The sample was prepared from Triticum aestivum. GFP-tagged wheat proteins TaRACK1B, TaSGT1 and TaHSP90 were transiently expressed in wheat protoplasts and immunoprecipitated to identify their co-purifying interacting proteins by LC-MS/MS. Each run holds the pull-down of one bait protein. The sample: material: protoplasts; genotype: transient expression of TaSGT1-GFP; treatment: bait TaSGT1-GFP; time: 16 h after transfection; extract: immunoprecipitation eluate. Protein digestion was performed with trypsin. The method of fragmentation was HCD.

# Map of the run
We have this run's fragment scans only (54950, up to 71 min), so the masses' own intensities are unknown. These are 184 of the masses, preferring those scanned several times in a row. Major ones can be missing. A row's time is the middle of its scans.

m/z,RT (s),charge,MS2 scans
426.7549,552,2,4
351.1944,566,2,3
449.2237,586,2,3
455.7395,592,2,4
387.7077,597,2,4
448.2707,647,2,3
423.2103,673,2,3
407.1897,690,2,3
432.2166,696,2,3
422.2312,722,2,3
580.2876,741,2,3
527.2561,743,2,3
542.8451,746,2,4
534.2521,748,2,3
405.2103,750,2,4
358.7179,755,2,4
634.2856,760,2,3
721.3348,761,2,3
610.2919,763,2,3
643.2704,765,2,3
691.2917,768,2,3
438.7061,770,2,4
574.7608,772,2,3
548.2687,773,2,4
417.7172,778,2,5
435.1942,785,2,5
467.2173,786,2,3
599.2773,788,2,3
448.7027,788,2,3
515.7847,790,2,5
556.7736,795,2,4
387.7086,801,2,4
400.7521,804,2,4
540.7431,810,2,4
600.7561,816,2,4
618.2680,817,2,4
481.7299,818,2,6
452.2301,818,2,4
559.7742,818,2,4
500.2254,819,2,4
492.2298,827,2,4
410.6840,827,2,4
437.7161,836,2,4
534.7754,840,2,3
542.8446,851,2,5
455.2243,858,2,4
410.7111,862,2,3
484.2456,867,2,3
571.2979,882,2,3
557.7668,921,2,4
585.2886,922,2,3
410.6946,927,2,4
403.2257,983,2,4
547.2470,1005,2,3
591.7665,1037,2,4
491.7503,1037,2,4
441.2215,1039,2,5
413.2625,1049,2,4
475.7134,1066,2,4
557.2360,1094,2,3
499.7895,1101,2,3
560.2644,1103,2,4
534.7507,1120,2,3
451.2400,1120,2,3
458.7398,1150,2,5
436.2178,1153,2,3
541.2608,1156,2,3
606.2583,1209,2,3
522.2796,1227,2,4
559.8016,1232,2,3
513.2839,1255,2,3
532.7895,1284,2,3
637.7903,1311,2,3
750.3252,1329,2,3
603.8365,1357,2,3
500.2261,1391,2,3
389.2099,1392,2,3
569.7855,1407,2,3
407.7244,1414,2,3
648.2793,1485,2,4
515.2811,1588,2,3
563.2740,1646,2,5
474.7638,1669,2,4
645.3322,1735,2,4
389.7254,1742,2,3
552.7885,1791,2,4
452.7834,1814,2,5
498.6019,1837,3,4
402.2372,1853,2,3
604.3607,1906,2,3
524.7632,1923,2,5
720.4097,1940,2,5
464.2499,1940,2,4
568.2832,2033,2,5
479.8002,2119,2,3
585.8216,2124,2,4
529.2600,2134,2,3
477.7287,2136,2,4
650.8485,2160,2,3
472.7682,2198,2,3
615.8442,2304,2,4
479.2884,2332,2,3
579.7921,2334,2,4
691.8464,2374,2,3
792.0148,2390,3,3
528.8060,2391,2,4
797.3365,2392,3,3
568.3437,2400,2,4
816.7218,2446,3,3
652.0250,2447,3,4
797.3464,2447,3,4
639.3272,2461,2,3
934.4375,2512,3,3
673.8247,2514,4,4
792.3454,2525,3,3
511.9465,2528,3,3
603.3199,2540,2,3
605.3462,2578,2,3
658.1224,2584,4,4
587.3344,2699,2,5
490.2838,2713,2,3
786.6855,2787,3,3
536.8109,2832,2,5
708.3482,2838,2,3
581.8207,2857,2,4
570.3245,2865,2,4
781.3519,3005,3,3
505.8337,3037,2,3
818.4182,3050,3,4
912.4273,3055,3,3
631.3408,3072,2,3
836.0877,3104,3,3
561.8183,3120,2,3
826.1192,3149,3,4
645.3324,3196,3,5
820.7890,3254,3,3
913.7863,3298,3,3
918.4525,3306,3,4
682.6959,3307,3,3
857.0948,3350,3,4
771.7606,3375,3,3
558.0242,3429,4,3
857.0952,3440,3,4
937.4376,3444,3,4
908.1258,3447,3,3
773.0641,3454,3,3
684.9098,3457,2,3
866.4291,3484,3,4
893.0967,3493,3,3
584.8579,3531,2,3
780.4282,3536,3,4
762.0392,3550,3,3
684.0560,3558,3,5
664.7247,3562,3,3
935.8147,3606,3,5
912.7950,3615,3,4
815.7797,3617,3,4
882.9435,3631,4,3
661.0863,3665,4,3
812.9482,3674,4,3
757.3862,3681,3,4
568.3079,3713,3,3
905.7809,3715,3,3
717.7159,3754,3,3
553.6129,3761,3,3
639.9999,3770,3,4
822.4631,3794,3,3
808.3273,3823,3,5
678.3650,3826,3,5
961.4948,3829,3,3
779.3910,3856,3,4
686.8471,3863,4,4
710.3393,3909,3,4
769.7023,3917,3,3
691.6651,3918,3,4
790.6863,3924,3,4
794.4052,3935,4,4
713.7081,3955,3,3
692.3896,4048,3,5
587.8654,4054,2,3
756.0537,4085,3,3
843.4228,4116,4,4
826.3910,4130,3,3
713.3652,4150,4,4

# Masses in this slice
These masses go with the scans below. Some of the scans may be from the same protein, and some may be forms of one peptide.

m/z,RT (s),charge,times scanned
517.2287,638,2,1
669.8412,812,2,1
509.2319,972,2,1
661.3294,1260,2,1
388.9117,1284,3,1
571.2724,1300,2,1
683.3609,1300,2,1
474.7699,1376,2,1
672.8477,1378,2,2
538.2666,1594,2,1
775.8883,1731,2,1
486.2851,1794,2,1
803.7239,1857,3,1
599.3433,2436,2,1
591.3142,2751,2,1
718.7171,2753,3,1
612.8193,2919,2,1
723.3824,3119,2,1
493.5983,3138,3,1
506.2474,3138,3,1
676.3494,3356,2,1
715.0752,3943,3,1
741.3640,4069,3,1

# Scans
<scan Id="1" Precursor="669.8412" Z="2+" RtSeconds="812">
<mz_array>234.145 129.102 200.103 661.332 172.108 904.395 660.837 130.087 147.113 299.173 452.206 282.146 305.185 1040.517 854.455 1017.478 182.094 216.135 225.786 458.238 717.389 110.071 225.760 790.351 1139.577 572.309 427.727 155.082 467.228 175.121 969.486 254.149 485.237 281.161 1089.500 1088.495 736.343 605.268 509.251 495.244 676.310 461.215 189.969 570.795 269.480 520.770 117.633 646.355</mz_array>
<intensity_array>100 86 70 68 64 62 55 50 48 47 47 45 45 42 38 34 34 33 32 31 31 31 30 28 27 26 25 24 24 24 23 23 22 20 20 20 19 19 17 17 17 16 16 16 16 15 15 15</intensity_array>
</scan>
Assignments: [(147.113, "y1"), (234.145, "y2"), (305.185, "y3"), (646.355, "y6"), (717.389, "y7"), (854.455, "y8"), (427.727, "y8^2"), (969.486, "y9"), (1040.517, "y10"), (520.770, "y10^2"), (1139.577, "y11"), (200.103, "b2"), (299.173, "b3"), (485.237, "b5"), (461.215, "b9^2"), (129.102, "y1-H2O"), (130.087, "y1-NH3"), (216.135, "y2-H2O"), (182.094, "b2-H2O"), (281.161, "b3-H2O"), (282.146, "b3-NH3"), (467.228, "b5-H2O"), (605.268, "b6-NH3"), (676.310, "b7-NH3"), (790.351, "b8-NH3"), (904.395, "b9-NH3"), (452.206, "b9-H2O^2"), (1017.478, "b10-NH3"), (509.251, "b10-NH3^2"), (1088.495, "b11-NH3"), (172.108, "a2"), (660.837, "p-H2O^2"), (661.332, "p-NH3^2"), (110.071, "imm. H"), (1089.500, "b11-NH3 isotope")]
Call: QAVADHANNLASK, firm
Source protein: Dihydrolipoyl dehydrogenase (LOC123180580, A0A3B5ZQH0)

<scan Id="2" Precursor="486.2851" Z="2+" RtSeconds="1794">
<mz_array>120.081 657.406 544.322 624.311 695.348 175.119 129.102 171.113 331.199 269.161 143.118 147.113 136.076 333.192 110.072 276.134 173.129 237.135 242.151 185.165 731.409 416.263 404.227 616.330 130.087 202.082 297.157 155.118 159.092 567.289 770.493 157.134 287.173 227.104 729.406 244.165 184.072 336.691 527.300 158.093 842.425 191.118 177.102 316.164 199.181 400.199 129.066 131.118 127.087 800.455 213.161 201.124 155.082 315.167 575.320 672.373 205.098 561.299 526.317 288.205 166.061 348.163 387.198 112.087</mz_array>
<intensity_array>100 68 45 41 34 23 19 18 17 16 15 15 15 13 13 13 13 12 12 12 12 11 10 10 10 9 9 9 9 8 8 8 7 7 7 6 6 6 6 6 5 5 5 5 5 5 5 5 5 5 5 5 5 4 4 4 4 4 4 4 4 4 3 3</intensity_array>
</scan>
Assignments: [(175.119, "y1"), (288.205, "y2"), (416.263, "y3"), (544.322, "y4"), (657.406, "y5"), (770.493, "y6"), (202.082, "b3"), (315.167, "b4"), (158.093, "y1-NH3"), (527.300, "y4-NH3"), (184.072, "b3-H2O"), (297.157, "b4-H2O"), (287.173, "a4"), (112.087, "imm. R-NH3")]
Call: GGSIIQQLR, firm
Source protein: K Homology domain-containing protein (CFC21_006518, A0A9R1IQU0)

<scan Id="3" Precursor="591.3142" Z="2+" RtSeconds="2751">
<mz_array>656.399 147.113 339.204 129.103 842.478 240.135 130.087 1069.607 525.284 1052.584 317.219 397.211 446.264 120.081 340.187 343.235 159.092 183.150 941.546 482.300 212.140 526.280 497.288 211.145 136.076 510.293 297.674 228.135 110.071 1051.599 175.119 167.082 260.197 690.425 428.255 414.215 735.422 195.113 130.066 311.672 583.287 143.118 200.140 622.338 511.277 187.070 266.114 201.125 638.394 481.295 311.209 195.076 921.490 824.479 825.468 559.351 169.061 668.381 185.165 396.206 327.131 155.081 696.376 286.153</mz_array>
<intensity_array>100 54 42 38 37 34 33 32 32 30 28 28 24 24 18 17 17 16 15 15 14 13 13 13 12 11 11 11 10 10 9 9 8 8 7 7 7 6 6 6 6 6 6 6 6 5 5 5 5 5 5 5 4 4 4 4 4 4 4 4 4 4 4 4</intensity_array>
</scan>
Assignments: [(147.113, "y1"), (343.235, "y3"), (690.425, "y6"), (1052.584, "y10"), (187.070, "b2"), (129.103, "y1-H2O"), (130.087, "y1-NH3"), (169.061, "b2-H2O"), (327.131, "b4-H2O"), (120.081, "imm. F")]
Call: EGTGFVTFPVK, good
Source protein: DNA-directed RNA polymerase subunit (LOC123055038, W5A2U5)

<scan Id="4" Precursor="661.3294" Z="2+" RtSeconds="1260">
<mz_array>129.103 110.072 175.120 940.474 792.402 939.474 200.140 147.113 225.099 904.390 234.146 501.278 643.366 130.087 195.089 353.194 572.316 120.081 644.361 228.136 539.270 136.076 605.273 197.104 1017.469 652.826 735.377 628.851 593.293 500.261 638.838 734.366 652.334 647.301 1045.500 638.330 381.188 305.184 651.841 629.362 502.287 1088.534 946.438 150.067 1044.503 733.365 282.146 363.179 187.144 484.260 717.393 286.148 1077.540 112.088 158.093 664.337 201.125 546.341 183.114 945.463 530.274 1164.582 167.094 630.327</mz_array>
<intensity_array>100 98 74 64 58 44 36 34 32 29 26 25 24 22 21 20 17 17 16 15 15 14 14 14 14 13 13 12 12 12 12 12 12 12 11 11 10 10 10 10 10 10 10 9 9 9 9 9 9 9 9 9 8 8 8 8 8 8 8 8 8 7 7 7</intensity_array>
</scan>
Against scan 1, the neutral mass is about 17.02 Da lighter. The peaks in common include that scan's y1, y2, y3 and y7. Shifted by that mass: scan 1's b3 to 282.146.
Assignments: [(147.113, "y1"), (234.146, "y2"), (305.184, "y3"), (717.393, "y7"), (282.146, "b3"), (605.273, "b6"), (904.390, "b9"), (1017.469, "b10"), (1088.534, "b11"), (129.103, "y1-H2O"), (130.087, "y1-NH3"), (652.334, "p-H2O^2"), (652.826, "p-NH3^2"), (110.072, "imm. H")]
Call: (-17.03)-QAVADHANNLASK, firm
Source protein: Dihydrolipoyl dehydrogenase (LOC123180580, A0A3B5ZQH0)
Likely interfering peptide: GVSHFGYAPGTAR (2+, m/z 660.33): y1 175.120, b4 381.188, y5 501.278, y6 572.316, y7 735.377, y8 792.402, y9 939.474

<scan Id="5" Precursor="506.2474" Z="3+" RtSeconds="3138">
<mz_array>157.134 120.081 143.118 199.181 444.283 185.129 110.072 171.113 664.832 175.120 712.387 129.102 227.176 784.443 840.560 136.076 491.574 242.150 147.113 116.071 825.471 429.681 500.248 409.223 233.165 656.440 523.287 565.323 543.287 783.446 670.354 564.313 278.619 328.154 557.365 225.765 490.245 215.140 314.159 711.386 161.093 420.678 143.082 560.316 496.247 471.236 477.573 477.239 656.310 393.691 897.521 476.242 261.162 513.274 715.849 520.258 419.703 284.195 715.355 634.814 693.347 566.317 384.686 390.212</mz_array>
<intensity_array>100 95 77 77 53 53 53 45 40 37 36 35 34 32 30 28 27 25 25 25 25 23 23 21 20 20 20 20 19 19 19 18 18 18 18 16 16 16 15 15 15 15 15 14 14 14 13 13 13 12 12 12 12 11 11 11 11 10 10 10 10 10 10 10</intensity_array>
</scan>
Assignments: none made
Call: unassigned

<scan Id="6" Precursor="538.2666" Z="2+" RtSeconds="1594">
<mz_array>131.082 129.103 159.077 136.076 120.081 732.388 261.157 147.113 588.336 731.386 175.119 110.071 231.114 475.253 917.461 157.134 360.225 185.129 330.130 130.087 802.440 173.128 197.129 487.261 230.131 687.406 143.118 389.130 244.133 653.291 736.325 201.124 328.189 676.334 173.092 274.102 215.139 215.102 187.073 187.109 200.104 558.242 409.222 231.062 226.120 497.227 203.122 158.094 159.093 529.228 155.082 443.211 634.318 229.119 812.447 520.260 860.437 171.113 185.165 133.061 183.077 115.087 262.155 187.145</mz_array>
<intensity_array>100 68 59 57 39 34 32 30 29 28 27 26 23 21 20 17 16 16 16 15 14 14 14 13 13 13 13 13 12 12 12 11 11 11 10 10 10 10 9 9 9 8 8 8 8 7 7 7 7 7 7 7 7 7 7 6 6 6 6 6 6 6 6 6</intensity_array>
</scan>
Assignments: none made
Call: unassigned

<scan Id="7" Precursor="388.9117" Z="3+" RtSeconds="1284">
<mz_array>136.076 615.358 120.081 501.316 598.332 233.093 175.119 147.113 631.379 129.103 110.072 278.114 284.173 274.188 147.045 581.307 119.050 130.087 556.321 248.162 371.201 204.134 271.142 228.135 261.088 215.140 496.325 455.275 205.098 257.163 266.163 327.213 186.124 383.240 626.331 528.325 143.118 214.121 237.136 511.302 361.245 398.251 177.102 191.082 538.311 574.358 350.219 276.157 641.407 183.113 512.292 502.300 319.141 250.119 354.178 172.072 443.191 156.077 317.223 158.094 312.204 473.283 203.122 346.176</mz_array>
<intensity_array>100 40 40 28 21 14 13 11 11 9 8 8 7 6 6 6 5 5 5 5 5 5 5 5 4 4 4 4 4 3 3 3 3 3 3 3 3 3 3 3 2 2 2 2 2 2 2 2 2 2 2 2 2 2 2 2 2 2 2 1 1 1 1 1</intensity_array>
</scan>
Assignments: [(147.113, "y1"), (284.173, "y2"), (383.240, "y3"), (496.325, "y4"), (327.213, "b3"), (398.251, "b4"), (455.275, "b5"), (556.321, "b6"), (129.103, "y1-H2O"), (130.087, "y1-NH3"), (266.163, "y2-H2O"), (538.311, "b6-H2O"), (528.325, "a6"), (110.072, "imm. H")]
Call: RGLAGTILVHK, good
Source protein: 3,4-dihydroxy-2-butanone kinase (CFC21_056473, A0A9R1KB62)
Likely interfering peptide: FGNVITK (2+, m/z 389.73): b2 205.098, y2 248.162, b3 319.141, y3 361.245, y5 574.358, y6 631.379

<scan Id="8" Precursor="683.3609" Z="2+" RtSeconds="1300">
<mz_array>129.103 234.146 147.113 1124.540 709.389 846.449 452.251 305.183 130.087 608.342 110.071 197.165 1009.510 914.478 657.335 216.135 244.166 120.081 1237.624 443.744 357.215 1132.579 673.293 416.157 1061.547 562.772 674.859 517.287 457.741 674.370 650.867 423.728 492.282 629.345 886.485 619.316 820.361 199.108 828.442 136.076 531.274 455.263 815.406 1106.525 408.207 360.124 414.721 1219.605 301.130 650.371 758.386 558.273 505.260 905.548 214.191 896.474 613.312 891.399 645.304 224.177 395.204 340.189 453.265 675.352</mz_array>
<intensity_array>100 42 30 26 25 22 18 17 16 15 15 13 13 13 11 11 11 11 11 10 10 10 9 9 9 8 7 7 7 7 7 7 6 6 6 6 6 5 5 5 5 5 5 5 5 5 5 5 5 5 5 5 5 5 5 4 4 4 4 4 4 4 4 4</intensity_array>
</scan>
Assignments: [(147.113, "y1"), (234.146, "y2"), (305.183, "y3"), (452.251, "y4"), (608.342, "y6"), (709.389, "y7"), (846.449, "y8"), (423.728, "y8^2"), (1009.510, "y9"), (505.260, "y9^2"), (1124.540, "y10"), (562.772, "y10^2"), (1237.624, "y11"), (619.316, "y11^2"), (357.215, "b3"), (657.335, "b5"), (758.386, "b6"), (815.406, "b7"), (408.207, "b7^2"), (914.478, "b8"), (457.741, "b8^2"), (1061.547, "b9"), (531.274, "b9^2"), (1132.579, "b10"), (1219.605, "b11"), (129.103, "y1-H2O"), (130.087, "y1-NH3"), (216.135, "y2-H2O"), (828.442, "y8-H2O"), (414.721, "y8-H2O^2"), (1106.525, "y10-H2O"), (224.177, "b2-H2O"), (340.189, "b3-NH3"), (214.191, "a2"), (629.345, "a5"), (886.485, "a8"), (301.130, "internal-YH"), (395.204, "internal-HTGV"), (416.157, "internal-DYH"), (110.071, "imm. H"), (120.081, "imm. F"), (136.076, "imm. Y")]
Call: KIDYHTGVFASK, firm
Source protein: Dihydrolipoyl dehydrogenase (LOC123180580, A0A3B5ZQH0)

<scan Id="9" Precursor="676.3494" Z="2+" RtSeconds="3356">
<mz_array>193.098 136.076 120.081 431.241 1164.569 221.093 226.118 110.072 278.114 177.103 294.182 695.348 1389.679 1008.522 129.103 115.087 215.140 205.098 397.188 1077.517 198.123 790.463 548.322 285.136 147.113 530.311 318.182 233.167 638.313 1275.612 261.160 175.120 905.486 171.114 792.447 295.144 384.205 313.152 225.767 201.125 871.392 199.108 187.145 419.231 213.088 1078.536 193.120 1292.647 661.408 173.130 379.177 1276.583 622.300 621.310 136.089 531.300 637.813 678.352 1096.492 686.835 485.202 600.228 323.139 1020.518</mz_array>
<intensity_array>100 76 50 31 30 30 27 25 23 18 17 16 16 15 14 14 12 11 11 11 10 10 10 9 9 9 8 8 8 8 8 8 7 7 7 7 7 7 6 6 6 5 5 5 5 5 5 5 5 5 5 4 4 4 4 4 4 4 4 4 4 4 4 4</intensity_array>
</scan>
Assignments: [(175.120, "y1"), (548.322, "y4"), (661.408, "y5"), (792.447, "y6"), (1008.522, "y8"), (530.311, "y4-H2O"), (531.300, "y4-NH3"), (213.088, "b2-H2O"), (136.076, "imm. Y")]
Call: ETISEMLPYLR, good
Source protein: Rubisco LSMT substrate-binding domain-containing protein (LOC123110921, A0A3B6LIC5)

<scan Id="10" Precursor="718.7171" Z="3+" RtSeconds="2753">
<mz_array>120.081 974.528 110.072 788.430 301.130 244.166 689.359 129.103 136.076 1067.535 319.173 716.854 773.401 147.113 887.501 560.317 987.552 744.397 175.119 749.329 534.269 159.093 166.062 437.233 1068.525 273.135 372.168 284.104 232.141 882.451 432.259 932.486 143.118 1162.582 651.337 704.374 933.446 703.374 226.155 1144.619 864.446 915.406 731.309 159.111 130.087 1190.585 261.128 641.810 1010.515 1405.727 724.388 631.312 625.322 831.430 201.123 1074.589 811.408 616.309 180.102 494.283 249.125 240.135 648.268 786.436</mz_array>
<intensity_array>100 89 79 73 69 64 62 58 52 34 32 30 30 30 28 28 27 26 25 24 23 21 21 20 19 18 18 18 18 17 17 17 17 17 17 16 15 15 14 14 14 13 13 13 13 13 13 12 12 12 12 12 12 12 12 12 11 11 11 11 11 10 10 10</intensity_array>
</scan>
Assignments: [(175.119, "y1"), (232.141, "y2"), (319.173, "y3"), (432.259, "y4"), (560.317, "y5"), (689.359, "y6"), (788.430, "y7"), (887.501, "y8"), (974.528, "y9"), (261.128, "b2"), (724.388, "b7"), (811.408, "b8"), (882.451, "b9"), (1010.515, "b10"), (1067.535, "b11"), (534.269, "b11^2"), (864.446, "b9-H2O"), (625.322, "b13-H2O^2"), (110.072, "imm. H")]
Call: LM(+15.99)LAHAASAQGISVVEQISGR, firm
Source protein: Dihydrolipoyl dehydrogenase (LOC123180580, A0A3B5ZQH0)

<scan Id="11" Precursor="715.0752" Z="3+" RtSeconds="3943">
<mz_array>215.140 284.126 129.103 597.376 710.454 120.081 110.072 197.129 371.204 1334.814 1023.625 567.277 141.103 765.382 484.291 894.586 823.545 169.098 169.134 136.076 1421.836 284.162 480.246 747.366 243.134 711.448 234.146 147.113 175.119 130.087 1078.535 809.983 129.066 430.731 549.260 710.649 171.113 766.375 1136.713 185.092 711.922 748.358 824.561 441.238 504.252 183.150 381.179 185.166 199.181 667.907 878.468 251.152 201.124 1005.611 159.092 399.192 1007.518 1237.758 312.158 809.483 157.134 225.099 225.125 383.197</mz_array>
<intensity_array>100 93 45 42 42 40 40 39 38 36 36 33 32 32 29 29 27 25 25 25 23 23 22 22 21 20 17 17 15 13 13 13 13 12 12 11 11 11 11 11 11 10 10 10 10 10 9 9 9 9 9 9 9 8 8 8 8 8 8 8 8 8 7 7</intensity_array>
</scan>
Assignments: [(147.113, "y1"), (234.146, "y2"), (371.204, "y3"), (484.291, "y4"), (597.376, "y5"), (710.454, "y6"), (823.545, "y7"), (894.586, "y8"), (1023.625, "y9"), (1136.713, "y10"), (1237.758, "y11"), (1334.814, "y12"), (667.907, "y12^2"), (1421.836, "y13"), (809.483, "y15^2"), (243.134, "b2"), (1007.518, "b10"), (129.103, "y1-H2O"), (130.087, "y1-NH3"), (1005.611, "y9-H2O"), (225.125, "b2-H2O"), (215.140, "a2"), (141.103, "internal-PA-CO"), (169.098, "internal-PA"), (169.134, "internal-PV-CO"), (185.092, "internal-SP"), (197.129, "internal-PV"), (225.099, "internal-HS"), (251.152, "internal-LH"), (284.126, "internal-PAD"), (284.162, "internal-PVS"), (312.158, "internal-DPV"), (381.179, "internal-PADP"), (383.197, "internal-ADPV"), (399.192, "internal-DPVS"), (441.238, "internal-PTIE"), (480.246, "internal-PADPV"), (567.277, "internal-PADPVS"), (110.072, "imm. H"), (809.983, "y15^2 isotope")]
Call: EIPADPVSPTIEALILLHSK, firm
Source protein: K Homology domain-containing protein (CFC21_006518, A0A9R1IQU0)

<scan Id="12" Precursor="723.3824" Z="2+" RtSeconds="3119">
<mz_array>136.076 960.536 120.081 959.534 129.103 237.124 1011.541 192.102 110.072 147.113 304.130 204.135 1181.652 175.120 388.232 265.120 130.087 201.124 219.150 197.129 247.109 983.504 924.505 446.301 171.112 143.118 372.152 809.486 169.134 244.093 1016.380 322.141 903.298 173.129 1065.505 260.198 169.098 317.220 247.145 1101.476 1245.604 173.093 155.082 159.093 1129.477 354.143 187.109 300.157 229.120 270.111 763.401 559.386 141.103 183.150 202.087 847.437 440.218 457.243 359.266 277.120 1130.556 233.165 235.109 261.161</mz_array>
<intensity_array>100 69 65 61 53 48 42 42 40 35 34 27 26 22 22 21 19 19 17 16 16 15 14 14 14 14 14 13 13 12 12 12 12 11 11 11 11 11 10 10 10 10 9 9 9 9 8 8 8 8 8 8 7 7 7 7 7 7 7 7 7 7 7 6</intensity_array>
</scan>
Assignments: [(147.113, "y1"), (260.198, "y2"), (359.266, "y3"), (446.301, "y4"), (559.386, "y5"), (809.486, "y7"), (924.505, "y8"), (1011.541, "y9"), (1181.652, "y11"), (265.120, "b2"), (322.141, "b3"), (129.103, "y1-H2O"), (130.087, "y1-NH3"), (247.109, "b2-H2O"), (304.130, "b3-H2O"), (237.124, "a2"), (136.076, "imm. Y")]
Call: YTGLSDSYLSVLK, firm
Source protein: CTP synthase (LOC123070243, A0A9R1FKF2)

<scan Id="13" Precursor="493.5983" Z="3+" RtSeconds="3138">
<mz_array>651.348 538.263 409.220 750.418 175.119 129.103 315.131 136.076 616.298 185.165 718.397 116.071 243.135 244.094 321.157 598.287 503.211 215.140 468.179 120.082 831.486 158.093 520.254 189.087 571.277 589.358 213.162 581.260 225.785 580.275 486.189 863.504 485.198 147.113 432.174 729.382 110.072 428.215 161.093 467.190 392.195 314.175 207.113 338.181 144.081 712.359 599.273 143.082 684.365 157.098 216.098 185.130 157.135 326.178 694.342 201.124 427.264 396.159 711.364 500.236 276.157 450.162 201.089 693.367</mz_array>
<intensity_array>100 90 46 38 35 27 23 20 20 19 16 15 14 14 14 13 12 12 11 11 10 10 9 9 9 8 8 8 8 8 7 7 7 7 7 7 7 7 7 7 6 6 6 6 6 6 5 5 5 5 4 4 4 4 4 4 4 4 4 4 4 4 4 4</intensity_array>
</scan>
Assignments: [(175.119, "y1"), (338.181, "y2"), (409.220, "y3"), (538.263, "y4"), (651.348, "y5"), (326.178, "y5^2"), (750.418, "y6"), (863.504, "y7"), (189.087, "b2"), (432.174, "b4"), (503.211, "b5"), (616.298, "b6"), (729.382, "b7"), (158.093, "y1-NH3"), (321.157, "y2-NH3"), (392.195, "y3-NH3"), (520.254, "y4-H2O"), (485.198, "b5-H2O"), (486.189, "b5-NH3"), (598.287, "b6-H2O"), (599.273, "b6-NH3"), (711.364, "b7-H2O"), (712.359, "b7-NH3"), (161.093, "a2"), (157.135, "internal-AL-CO"), (185.130, "internal-AL"), (185.165, "internal-LV-CO"), (201.089, "internal-EA"), (213.162, "internal-LV"), (215.140, "internal-IE-CO"), (216.098, "internal-TN"), (243.135, "internal-IE"), (244.094, "internal-NE"), (314.175, "internal-EAL"), (315.131, "internal-NEA"), (428.215, "internal-NEAL"), (136.076, "imm. Y")]
Call: STNEALLVIEAYR, firm
Source protein: DUF3700 domain-containing protein (CAMPLR22A2D_LOCUS1126, A0A3B6DQ20)

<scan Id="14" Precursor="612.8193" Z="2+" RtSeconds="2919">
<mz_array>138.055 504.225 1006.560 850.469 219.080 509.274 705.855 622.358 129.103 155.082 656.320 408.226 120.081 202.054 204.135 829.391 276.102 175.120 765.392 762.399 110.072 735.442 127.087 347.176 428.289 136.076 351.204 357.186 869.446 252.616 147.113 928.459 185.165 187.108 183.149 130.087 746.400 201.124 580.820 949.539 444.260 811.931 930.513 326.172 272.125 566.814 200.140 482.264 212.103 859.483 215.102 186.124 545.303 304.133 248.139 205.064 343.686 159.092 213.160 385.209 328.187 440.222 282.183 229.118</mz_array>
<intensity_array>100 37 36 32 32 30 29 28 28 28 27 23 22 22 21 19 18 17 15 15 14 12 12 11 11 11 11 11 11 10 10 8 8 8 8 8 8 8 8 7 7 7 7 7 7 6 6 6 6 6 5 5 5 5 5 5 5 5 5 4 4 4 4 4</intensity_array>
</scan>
Assignments: [(147.113, "y1"), (204.135, "y2"), (351.204, "y3"), (408.226, "y4"), (509.274, "y5"), (622.358, "y6"), (735.442, "y7"), (850.469, "y8"), (949.539, "y9"), (1006.560, "y10"), (219.080, "b2"), (276.102, "b3"), (129.103, "y1-H2O"), (130.087, "y1-NH3"), (186.124, "y2-H2O"), (187.108, "y2-NH3"), (155.082, "b2-CH4SO"), (212.103, "b3-CH4SO"), (580.820, "p-CH4SO^2"), (272.125, "internal-GVD"), (304.133, "internal-M(+15.99)GV"), (328.187, "internal-VDI"), (385.209, "internal-GVDI"), (120.081, "imm. F")]
Call: AM(+15.99)GVDILTGFGK, firm
Source protein: Dihydrolipoyl dehydrogenase (LOC123180580, A0A3B5ZQH0)

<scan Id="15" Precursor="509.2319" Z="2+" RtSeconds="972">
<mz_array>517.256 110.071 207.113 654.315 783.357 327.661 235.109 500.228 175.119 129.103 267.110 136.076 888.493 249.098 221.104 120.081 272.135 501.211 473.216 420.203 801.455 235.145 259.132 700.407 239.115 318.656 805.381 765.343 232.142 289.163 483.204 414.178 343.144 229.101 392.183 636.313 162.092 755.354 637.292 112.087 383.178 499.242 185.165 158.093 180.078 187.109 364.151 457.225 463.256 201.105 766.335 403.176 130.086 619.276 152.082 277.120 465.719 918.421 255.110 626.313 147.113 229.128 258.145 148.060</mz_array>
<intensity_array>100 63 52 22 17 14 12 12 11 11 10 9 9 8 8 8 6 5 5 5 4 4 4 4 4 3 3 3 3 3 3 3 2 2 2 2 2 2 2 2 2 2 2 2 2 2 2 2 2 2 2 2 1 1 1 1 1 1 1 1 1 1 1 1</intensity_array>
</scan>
Assignments: [(175.119, "y1"), (289.163, "y2"), (420.203, "y3"), (517.256, "y4"), (259.132, "y4^2"), (654.315, "y5"), (327.661, "y5^2"), (783.357, "y6"), (392.183, "y6^2"), (465.719, "y7^2"), (235.109, "b2"), (364.151, "b3"), (501.211, "b4"), (158.093, "y1-NH3"), (272.135, "y2-NH3"), (403.176, "y3-NH3"), (499.242, "y4-H2O"), (637.292, "y5-NH3"), (765.343, "y6-H2O"), (766.335, "y6-NH3"), (383.178, "y6-H2O^2"), (483.204, "b4-H2O"), (207.113, "a2"), (473.216, "a4"), (500.228, "p-H2O^2"), (201.105, "internal-PM-CO"), (229.101, "internal-PM"), (239.115, "internal-EH-CO"), (249.098, "internal-EH-H2O"), (267.110, "internal-EH"), (277.120, "internal-FE"), (343.144, "internal-PMN"), (414.178, "internal-FEH"), (110.071, "imm. H"), (112.087, "imm. R-NH3"), (120.081, "imm. F")]
Call: SFEHPMNR, firm
Source protein: DUF3700 domain-containing protein (CAMPLR22A2D_LOCUS1126, A0A3B6DQ20)

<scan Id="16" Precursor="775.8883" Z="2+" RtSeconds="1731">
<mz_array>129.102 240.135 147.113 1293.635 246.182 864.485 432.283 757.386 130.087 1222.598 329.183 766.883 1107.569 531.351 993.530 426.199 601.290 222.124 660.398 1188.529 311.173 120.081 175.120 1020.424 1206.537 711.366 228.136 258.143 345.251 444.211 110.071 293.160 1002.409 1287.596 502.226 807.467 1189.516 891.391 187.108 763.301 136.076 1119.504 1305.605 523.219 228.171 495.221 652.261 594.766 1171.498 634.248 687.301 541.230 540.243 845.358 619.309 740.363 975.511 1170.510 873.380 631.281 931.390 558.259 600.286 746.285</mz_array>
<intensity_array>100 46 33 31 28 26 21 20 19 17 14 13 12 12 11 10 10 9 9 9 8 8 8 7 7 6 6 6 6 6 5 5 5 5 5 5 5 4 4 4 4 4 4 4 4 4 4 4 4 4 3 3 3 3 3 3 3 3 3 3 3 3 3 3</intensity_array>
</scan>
Assignments: [(147.113, "y1"), (246.182, "y2"), (345.251, "y3"), (432.283, "y4"), (531.351, "y5"), (660.398, "y6"), (807.467, "y7"), (864.485, "y8"), (993.530, "y9"), (1107.569, "y10"), (1222.598, "y11"), (1293.635, "y12"), (711.366, "y13^2"), (258.143, "b2"), (329.183, "b3"), (444.211, "b4"), (558.259, "b5"), (687.301, "b6"), (891.391, "b8"), (1020.424, "b9"), (1119.504, "b10"), (1206.537, "b11"), (1305.605, "b12"), (129.102, "y1-H2O"), (130.087, "y1-NH3"), (228.171, "y2-H2O"), (975.511, "y9-H2O"), (240.135, "b2-H2O"), (311.173, "b3-H2O"), (426.199, "b4-H2O"), (540.243, "b5-H2O"), (541.230, "b5-NH3"), (873.380, "b8-H2O"), (1002.409, "b9-H2O"), (1188.529, "b11-H2O"), (1189.516, "b11-NH3"), (594.766, "b11-H2O^2"), (1287.596, "b12-H2O"), (766.883, "p-H2O^2"), (187.108, "internal-VS"), (120.081, "imm. F")]
Call: EKADNEGFEVSVVK, firm
Source protein: Dihydrolipoyl dehydrogenase (LOC123180580, A0A3B5ZQH0)

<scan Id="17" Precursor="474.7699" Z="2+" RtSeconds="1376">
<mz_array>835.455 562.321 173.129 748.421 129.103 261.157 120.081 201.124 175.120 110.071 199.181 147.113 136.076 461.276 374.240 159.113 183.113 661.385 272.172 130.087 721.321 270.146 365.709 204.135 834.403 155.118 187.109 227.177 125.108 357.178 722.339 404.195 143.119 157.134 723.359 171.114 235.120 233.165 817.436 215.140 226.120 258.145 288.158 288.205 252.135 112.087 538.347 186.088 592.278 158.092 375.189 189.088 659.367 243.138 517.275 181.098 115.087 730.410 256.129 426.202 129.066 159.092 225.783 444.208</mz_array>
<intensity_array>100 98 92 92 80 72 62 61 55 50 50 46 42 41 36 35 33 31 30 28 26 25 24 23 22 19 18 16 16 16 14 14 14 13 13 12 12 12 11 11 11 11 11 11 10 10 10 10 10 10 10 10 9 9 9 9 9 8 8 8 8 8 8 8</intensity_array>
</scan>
Assignments: [(147.113, "y1"), (204.135, "y2"), (261.157, "y3"), (374.240, "y4"), (461.276, "y5"), (562.321, "y6"), (661.385, "y7"), (748.421, "y8"), (835.455, "y9"), (201.124, "b2"), (288.158, "b3"), (129.103, "y1-H2O"), (130.087, "y1-NH3"), (187.109, "y2-NH3"), (730.410, "y8-H2O"), (365.709, "y8-H2O^2"), (817.436, "y9-H2O"), (183.113, "b2-H2O"), (270.146, "b3-H2O"), (173.129, "a2"), (143.119, "internal-LG-CO"), (171.114, "internal-LG"), (189.088, "internal-TS"), (258.145, "internal-SLG"), (375.189, "internal-SSVT")]
Call: LSSVTSLGGK, firm
Source protein: Sulfite oxidase (LOC123151765, A0A3B6RIE1)

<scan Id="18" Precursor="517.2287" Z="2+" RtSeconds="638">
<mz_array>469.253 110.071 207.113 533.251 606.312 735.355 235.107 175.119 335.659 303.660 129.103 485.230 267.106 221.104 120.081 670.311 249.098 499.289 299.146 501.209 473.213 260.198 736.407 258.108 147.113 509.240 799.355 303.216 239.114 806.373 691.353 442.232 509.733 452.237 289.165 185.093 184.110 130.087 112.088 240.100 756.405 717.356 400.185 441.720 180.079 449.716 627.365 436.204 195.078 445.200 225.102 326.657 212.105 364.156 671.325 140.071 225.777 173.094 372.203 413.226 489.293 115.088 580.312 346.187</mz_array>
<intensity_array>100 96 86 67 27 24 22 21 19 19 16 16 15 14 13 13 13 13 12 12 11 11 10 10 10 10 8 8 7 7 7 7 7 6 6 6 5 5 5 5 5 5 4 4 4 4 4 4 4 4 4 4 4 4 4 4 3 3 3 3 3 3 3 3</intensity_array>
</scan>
Against scan 15, this peptide measures about 15.99 Da heavier. Recurring here: scan 15's b2, b3, b4, y1 and y2. Moved by the same mass, divided by the ion's charge: scan 15's y3 to 436.204, y4 to 533.251, y5 to 670.311, y5^2 to 335.659, y6 to 799.355.
Assignments: [(175.119, "y1"), (289.165, "y2"), (436.204, "y3"), (533.251, "y4"), (670.311, "y5"), (335.659, "y5^2"), (799.355, "y6"), (400.185, "y6^2"), (235.107, "b2"), (364.156, "b3"), (501.209, "b4"), (372.203, "y3-CH4SO"), (469.253, "y4-CH4SO"), (606.312, "y5-CH4SO"), (303.660, "y5-CH4SO^2"), (735.355, "y6-CH4SO"), (207.113, "a2"), (473.213, "a4"), (485.230, "p-CH4SO^2"), (110.071, "imm. H"), (112.088, "imm. R-NH3"), (120.081, "imm. F")]
Call: SFEHPM(+15.99)NR, firm
Source protein: DUF3700 domain-containing protein (CAMPLR22A2D_LOCUS1126, A0A3B6DQ20)

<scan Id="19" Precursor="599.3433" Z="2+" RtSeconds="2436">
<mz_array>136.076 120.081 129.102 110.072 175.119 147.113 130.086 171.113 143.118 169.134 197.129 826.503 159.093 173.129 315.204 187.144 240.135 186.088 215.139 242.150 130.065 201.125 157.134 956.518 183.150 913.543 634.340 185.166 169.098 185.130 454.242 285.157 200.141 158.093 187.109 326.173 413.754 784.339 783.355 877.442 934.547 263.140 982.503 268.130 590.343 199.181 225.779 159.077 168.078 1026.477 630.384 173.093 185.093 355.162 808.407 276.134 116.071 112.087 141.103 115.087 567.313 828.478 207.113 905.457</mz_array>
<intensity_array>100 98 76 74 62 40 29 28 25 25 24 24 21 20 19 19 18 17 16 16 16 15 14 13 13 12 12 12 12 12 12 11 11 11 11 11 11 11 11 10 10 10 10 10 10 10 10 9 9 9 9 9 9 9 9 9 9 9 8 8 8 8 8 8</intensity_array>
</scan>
Assignments: [(147.113, "y1"), (630.384, "y5"), (826.503, "y7"), (413.754, "y7^2"), (913.543, "y8"), (186.088, "b2"), (285.157, "b3"), (129.102, "y1-H2O"), (130.086, "y1-NH3"), (168.078, "b2-H2O"), (268.130, "b3-NH3"), (355.162, "b4-NH3"), (158.093, "a2"), (590.343, "p-H2O^2")]
Call: QGVSPVEQILK, good
Source protein: Methyltransferase type 11 domain-containing protein (LOC123070367, A0A9R1FKI2)

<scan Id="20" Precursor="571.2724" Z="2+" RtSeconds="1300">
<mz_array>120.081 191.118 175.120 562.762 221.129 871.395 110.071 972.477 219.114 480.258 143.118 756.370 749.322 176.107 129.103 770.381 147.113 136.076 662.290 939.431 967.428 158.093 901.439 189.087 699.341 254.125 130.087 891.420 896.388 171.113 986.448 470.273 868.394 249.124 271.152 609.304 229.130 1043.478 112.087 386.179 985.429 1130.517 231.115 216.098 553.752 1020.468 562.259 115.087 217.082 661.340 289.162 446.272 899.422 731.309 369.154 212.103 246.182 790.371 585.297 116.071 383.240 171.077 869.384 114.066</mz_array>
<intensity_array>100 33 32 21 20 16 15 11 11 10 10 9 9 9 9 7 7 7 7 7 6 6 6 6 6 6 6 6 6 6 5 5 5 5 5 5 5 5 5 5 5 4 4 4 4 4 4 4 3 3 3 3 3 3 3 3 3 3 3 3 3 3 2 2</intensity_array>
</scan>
Assignments: [(175.120, "y1"), (480.258, "y4"), (609.304, "y5"), (756.370, "y6"), (871.395, "y7"), (271.152, "b2"), (386.179, "b3"), (662.290, "b5"), (749.322, "b6"), (896.388, "b7"), (967.428, "b8"), (158.093, "y1-NH3"), (229.130, "y2-NH3"), (254.125, "b2-NH3"), (369.154, "b3-NH3"), (731.309, "b6-H2O"), (868.394, "a7"), (939.431, "a8"), (562.762, "p-NH3^2"), (189.087, "internal-ES-CO"), (217.082, "internal-ES"), (112.087, "imm. R-NH3"), (120.081, "imm. F")]
Call: NRDFESFAR, firm
Source protein: Diphosphomevalonate decarboxylase (CFC21_050569, A0A9R1G617)
Likely interfering peptide: AFFTNSGSEANDSHVK (3+, m/z 570.93): y1 147.113, b2 219.114, y2 246.182, y3 383.240, y4 470.273, y5 585.297, y6 699.341, y7 770.381, y8 899.422, y10 1043.478, y11 1130.517

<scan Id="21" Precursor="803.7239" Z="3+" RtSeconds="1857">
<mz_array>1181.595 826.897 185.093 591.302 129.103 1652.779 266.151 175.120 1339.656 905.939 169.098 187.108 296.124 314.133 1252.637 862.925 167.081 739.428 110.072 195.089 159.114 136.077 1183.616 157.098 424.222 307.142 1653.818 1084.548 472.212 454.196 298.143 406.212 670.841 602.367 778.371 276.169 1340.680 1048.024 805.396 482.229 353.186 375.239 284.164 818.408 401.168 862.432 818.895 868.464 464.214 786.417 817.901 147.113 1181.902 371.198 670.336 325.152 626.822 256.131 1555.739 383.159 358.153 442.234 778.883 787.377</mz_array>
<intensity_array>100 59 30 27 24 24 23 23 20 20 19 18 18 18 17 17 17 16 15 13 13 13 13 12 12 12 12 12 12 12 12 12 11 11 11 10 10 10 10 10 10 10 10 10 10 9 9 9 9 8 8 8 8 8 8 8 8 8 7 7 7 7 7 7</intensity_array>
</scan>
Assignments: [(175.120, "y1"), (276.169, "y2"), (375.239, "y3"), (602.367, "y5"), (739.428, "y6"), (868.464, "y7"), (1084.548, "y9"), (1181.595, "y10"), (591.302, "y10^2"), (1252.637, "y11"), (626.822, "y11^2"), (1339.656, "y12"), (670.336, "y12^2"), (1555.739, "y14"), (778.371, "y14^2"), (1652.779, "y15"), (826.897, "y15^2"), (862.432, "y16^2"), (905.939, "y17^2"), (187.108, "b2"), (817.901, "y15-H2O^2"), (169.098, "b2-H2O"), (298.143, "b3-H2O"), (482.229, "b5-H2O"), (159.114, "a2"), (157.098, "internal-PS-CO"), (167.081, "internal-PS-H2O"), (185.093, "internal-PS"), (256.131, "internal-SAP"), (266.151, "internal-PSV-H2O"), (284.164, "internal-PSV"), (296.124, "internal-SEP-H2O"), (314.133, "internal-SEP"), (401.168, "internal-SEPS"), (442.234, "internal-PSVSA"), (110.072, "imm. H"), (670.841, "y12^2 isotope"), (818.408, "y15-H2O^2 isotope")]
Call: VSEPSVSAPSESAPSEEHNLVTR, firm
Source protein: K Homology domain-containing protein (CFC21_006518, A0A9R1IQU0)

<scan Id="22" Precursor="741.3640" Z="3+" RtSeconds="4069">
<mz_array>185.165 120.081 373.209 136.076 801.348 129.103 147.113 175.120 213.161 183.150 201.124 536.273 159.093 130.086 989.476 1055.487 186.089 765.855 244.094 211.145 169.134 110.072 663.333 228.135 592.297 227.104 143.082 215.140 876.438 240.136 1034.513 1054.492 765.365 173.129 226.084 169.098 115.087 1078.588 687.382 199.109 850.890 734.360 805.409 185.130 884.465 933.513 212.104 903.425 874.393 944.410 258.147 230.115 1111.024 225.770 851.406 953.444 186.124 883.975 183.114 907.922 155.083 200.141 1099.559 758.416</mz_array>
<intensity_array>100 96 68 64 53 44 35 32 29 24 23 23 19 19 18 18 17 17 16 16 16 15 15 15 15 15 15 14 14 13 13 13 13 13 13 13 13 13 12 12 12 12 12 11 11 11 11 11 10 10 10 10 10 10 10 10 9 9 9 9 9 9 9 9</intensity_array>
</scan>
Assignments: [(147.113, "y1"), (592.297, "y6"), (663.333, "y7"), (734.360, "y8"), (805.409, "y9"), (876.438, "y10"), (244.094, "b3"), (874.393, "b9"), (129.103, "y1-H2O"), (130.086, "y1-NH3"), (159.093, "y3-H2O^2"), (226.084, "b3-H2O"), (212.104, "internal-ASA-H2O"), (230.115, "internal-ASA"), (120.081, "imm. F")]
Call: AGDDPVTAFIASAEAAAAGAESTK isolated at M+1, good
Source protein: 3,4-dihydroxy-2-butanone kinase (CFC21_056473, A0A9R1KB62)

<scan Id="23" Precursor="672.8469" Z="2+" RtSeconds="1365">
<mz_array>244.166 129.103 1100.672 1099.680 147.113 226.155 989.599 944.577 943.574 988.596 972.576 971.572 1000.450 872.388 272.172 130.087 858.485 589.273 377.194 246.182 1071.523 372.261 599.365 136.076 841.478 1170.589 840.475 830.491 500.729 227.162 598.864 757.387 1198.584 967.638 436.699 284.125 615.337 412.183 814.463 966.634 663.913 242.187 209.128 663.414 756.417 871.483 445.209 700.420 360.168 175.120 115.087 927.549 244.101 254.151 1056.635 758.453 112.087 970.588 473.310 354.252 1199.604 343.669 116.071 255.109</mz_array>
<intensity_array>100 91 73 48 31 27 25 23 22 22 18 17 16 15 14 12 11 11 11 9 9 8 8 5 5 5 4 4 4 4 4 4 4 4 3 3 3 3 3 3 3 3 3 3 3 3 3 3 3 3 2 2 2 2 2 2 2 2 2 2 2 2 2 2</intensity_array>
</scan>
Assignments: [(147.113, "y1"), (246.182, "y2"), (473.310, "y4"), (756.417, "y7"), (615.337, "y11^2"), (589.273, "b5"), (343.669, "b6^2"), (872.388, "b8"), (436.699, "b8^2"), (1000.450, "b9"), (500.729, "b9^2"), (1198.584, "b11"), (129.103, "y1-H2O"), (130.087, "y1-NH3"), (255.109, "b2-NH3"), (1170.589, "a11"), (112.087, "imm. R-NH3"), (136.076, "imm. Y")]
Call: DRGPYPADQVVK, firm
Source protein: DUF3700 domain-containing protein (CAMPLR22A2D_LOCUS1126, A0A3B6DQ20)

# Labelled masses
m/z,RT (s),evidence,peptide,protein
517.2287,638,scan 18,SFEHPM(+15.99)NR,DUF3700 domain-containing protein (A0A3B6DQ20)
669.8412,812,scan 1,QAVADHANNLASK,Dihydrolipoyl dehydrogenase (A0A3B5ZQH0)
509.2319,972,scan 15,SFEHPMNR,DUF3700 domain-containing protein (A0A3B6DQ20)
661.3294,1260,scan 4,(-17.03)-QAVADHANNLASK,Dihydrolipoyl dehydrogenase (A0A3B5ZQH0)
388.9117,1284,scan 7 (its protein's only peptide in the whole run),RGLAGTILVHK,"3,4-dihydroxy-2-butanone kinase (A0A9R1KB62) (rests on one peptide)"
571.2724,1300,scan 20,NRDFESFAR,Diphosphomevalonate decarboxylase (A0A9R1G617)
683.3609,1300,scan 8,KIDYHTGVFASK,Dihydrolipoyl dehydrogenase (A0A3B5ZQH0)
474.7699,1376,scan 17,LSSVTSLGGK,Sulfite oxidase (A0A3B6RIE1)
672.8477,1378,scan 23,DRGPYPADQVVK,DUF3700 domain-containing protein (A0A3B6DQ20)
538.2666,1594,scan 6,not assigned,-
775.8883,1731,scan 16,EKADNEGFEVSVVK,Dihydrolipoyl dehydrogenase (A0A3B5ZQH0)
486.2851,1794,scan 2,GGSIIQQLR,K Homology domain-containing protein (A0A9R1IQU0)
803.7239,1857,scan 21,VSEPSVSAPSESAPSEEHNLVTR,K Homology domain-containing protein (A0A9R1IQU0)
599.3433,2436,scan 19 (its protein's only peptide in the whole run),QGVSPVEQILK,Methyltransferase type 11 domain-containing protein (A0A9R1FKI2) (rests on one peptide)
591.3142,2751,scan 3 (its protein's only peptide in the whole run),EGTGFVTFPVK,DNA-directed RNA polymerase subunit (W5A2U5) (rests on one peptide)
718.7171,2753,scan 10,LM(+15.99)LAHAASAQGISVVEQISGR,Dihydrolipoyl dehydrogenase (A0A3B5ZQH0)
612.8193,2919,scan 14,AM(+15.99)GVDILTGFGK,Dihydrolipoyl dehydrogenase (A0A3B5ZQH0)
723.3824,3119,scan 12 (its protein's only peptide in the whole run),YTGLSDSYLSVLK,CTP synthase (A0A9R1FKF2) (rests on one peptide)
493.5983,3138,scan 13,STNEALLVIEAYR,DUF3700 domain-containing protein (A0A3B6DQ20)
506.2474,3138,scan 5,not assigned,-
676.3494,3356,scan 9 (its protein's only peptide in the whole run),ETISEMLPYLR,Rubisco LSMT substrate-binding domain-containing protein (A0A3B6LIC5) (rests on one peptide)
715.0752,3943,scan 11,EIPADPVSPTIEALILLHSK,K Homology domain-containing protein (A0A9R1IQU0)
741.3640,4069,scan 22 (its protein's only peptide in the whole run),AGDDPVTAFIASAEAAAAGAESTK isolated at M+1,"3,4-dihydroxy-2-butanone kinase (A0A9R1KB62) (rests on one peptide)"

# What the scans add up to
- Scans 1, 4, 8, 10, 14 and 16: 5 peptides of Dihydrolipoyl dehydrogenase (LOC123180580, A0A3B5ZQH0). These scans cover residues 159-171, 182-193, 307-318, 405-425 and 456-469 of its 589 residues.
- Scans 2, 11 and 21: 3 peptides of K Homology domain-containing protein (CFC21_006518, A0A9R1IQU0). These scans cover residues 182-190, 358-377 and 383-405 of its 841 residues.
- Scans 7 and 22: 2 peptides of 3,4-dihydroxy-2-butanone kinase (CFC21_056473, A0A9R1KB62). These scans cover residues 157-167 and 523-546 of its 598 residues.
- Scans 13, 15, 18 and 23: 3 peptides of DUF3700 domain-containing protein (CAMPLR22A2D_LOCUS1126, A0A3B6DQ20). These scans cover residues 104-116, 120-131 and 210-217 of its 264 residues.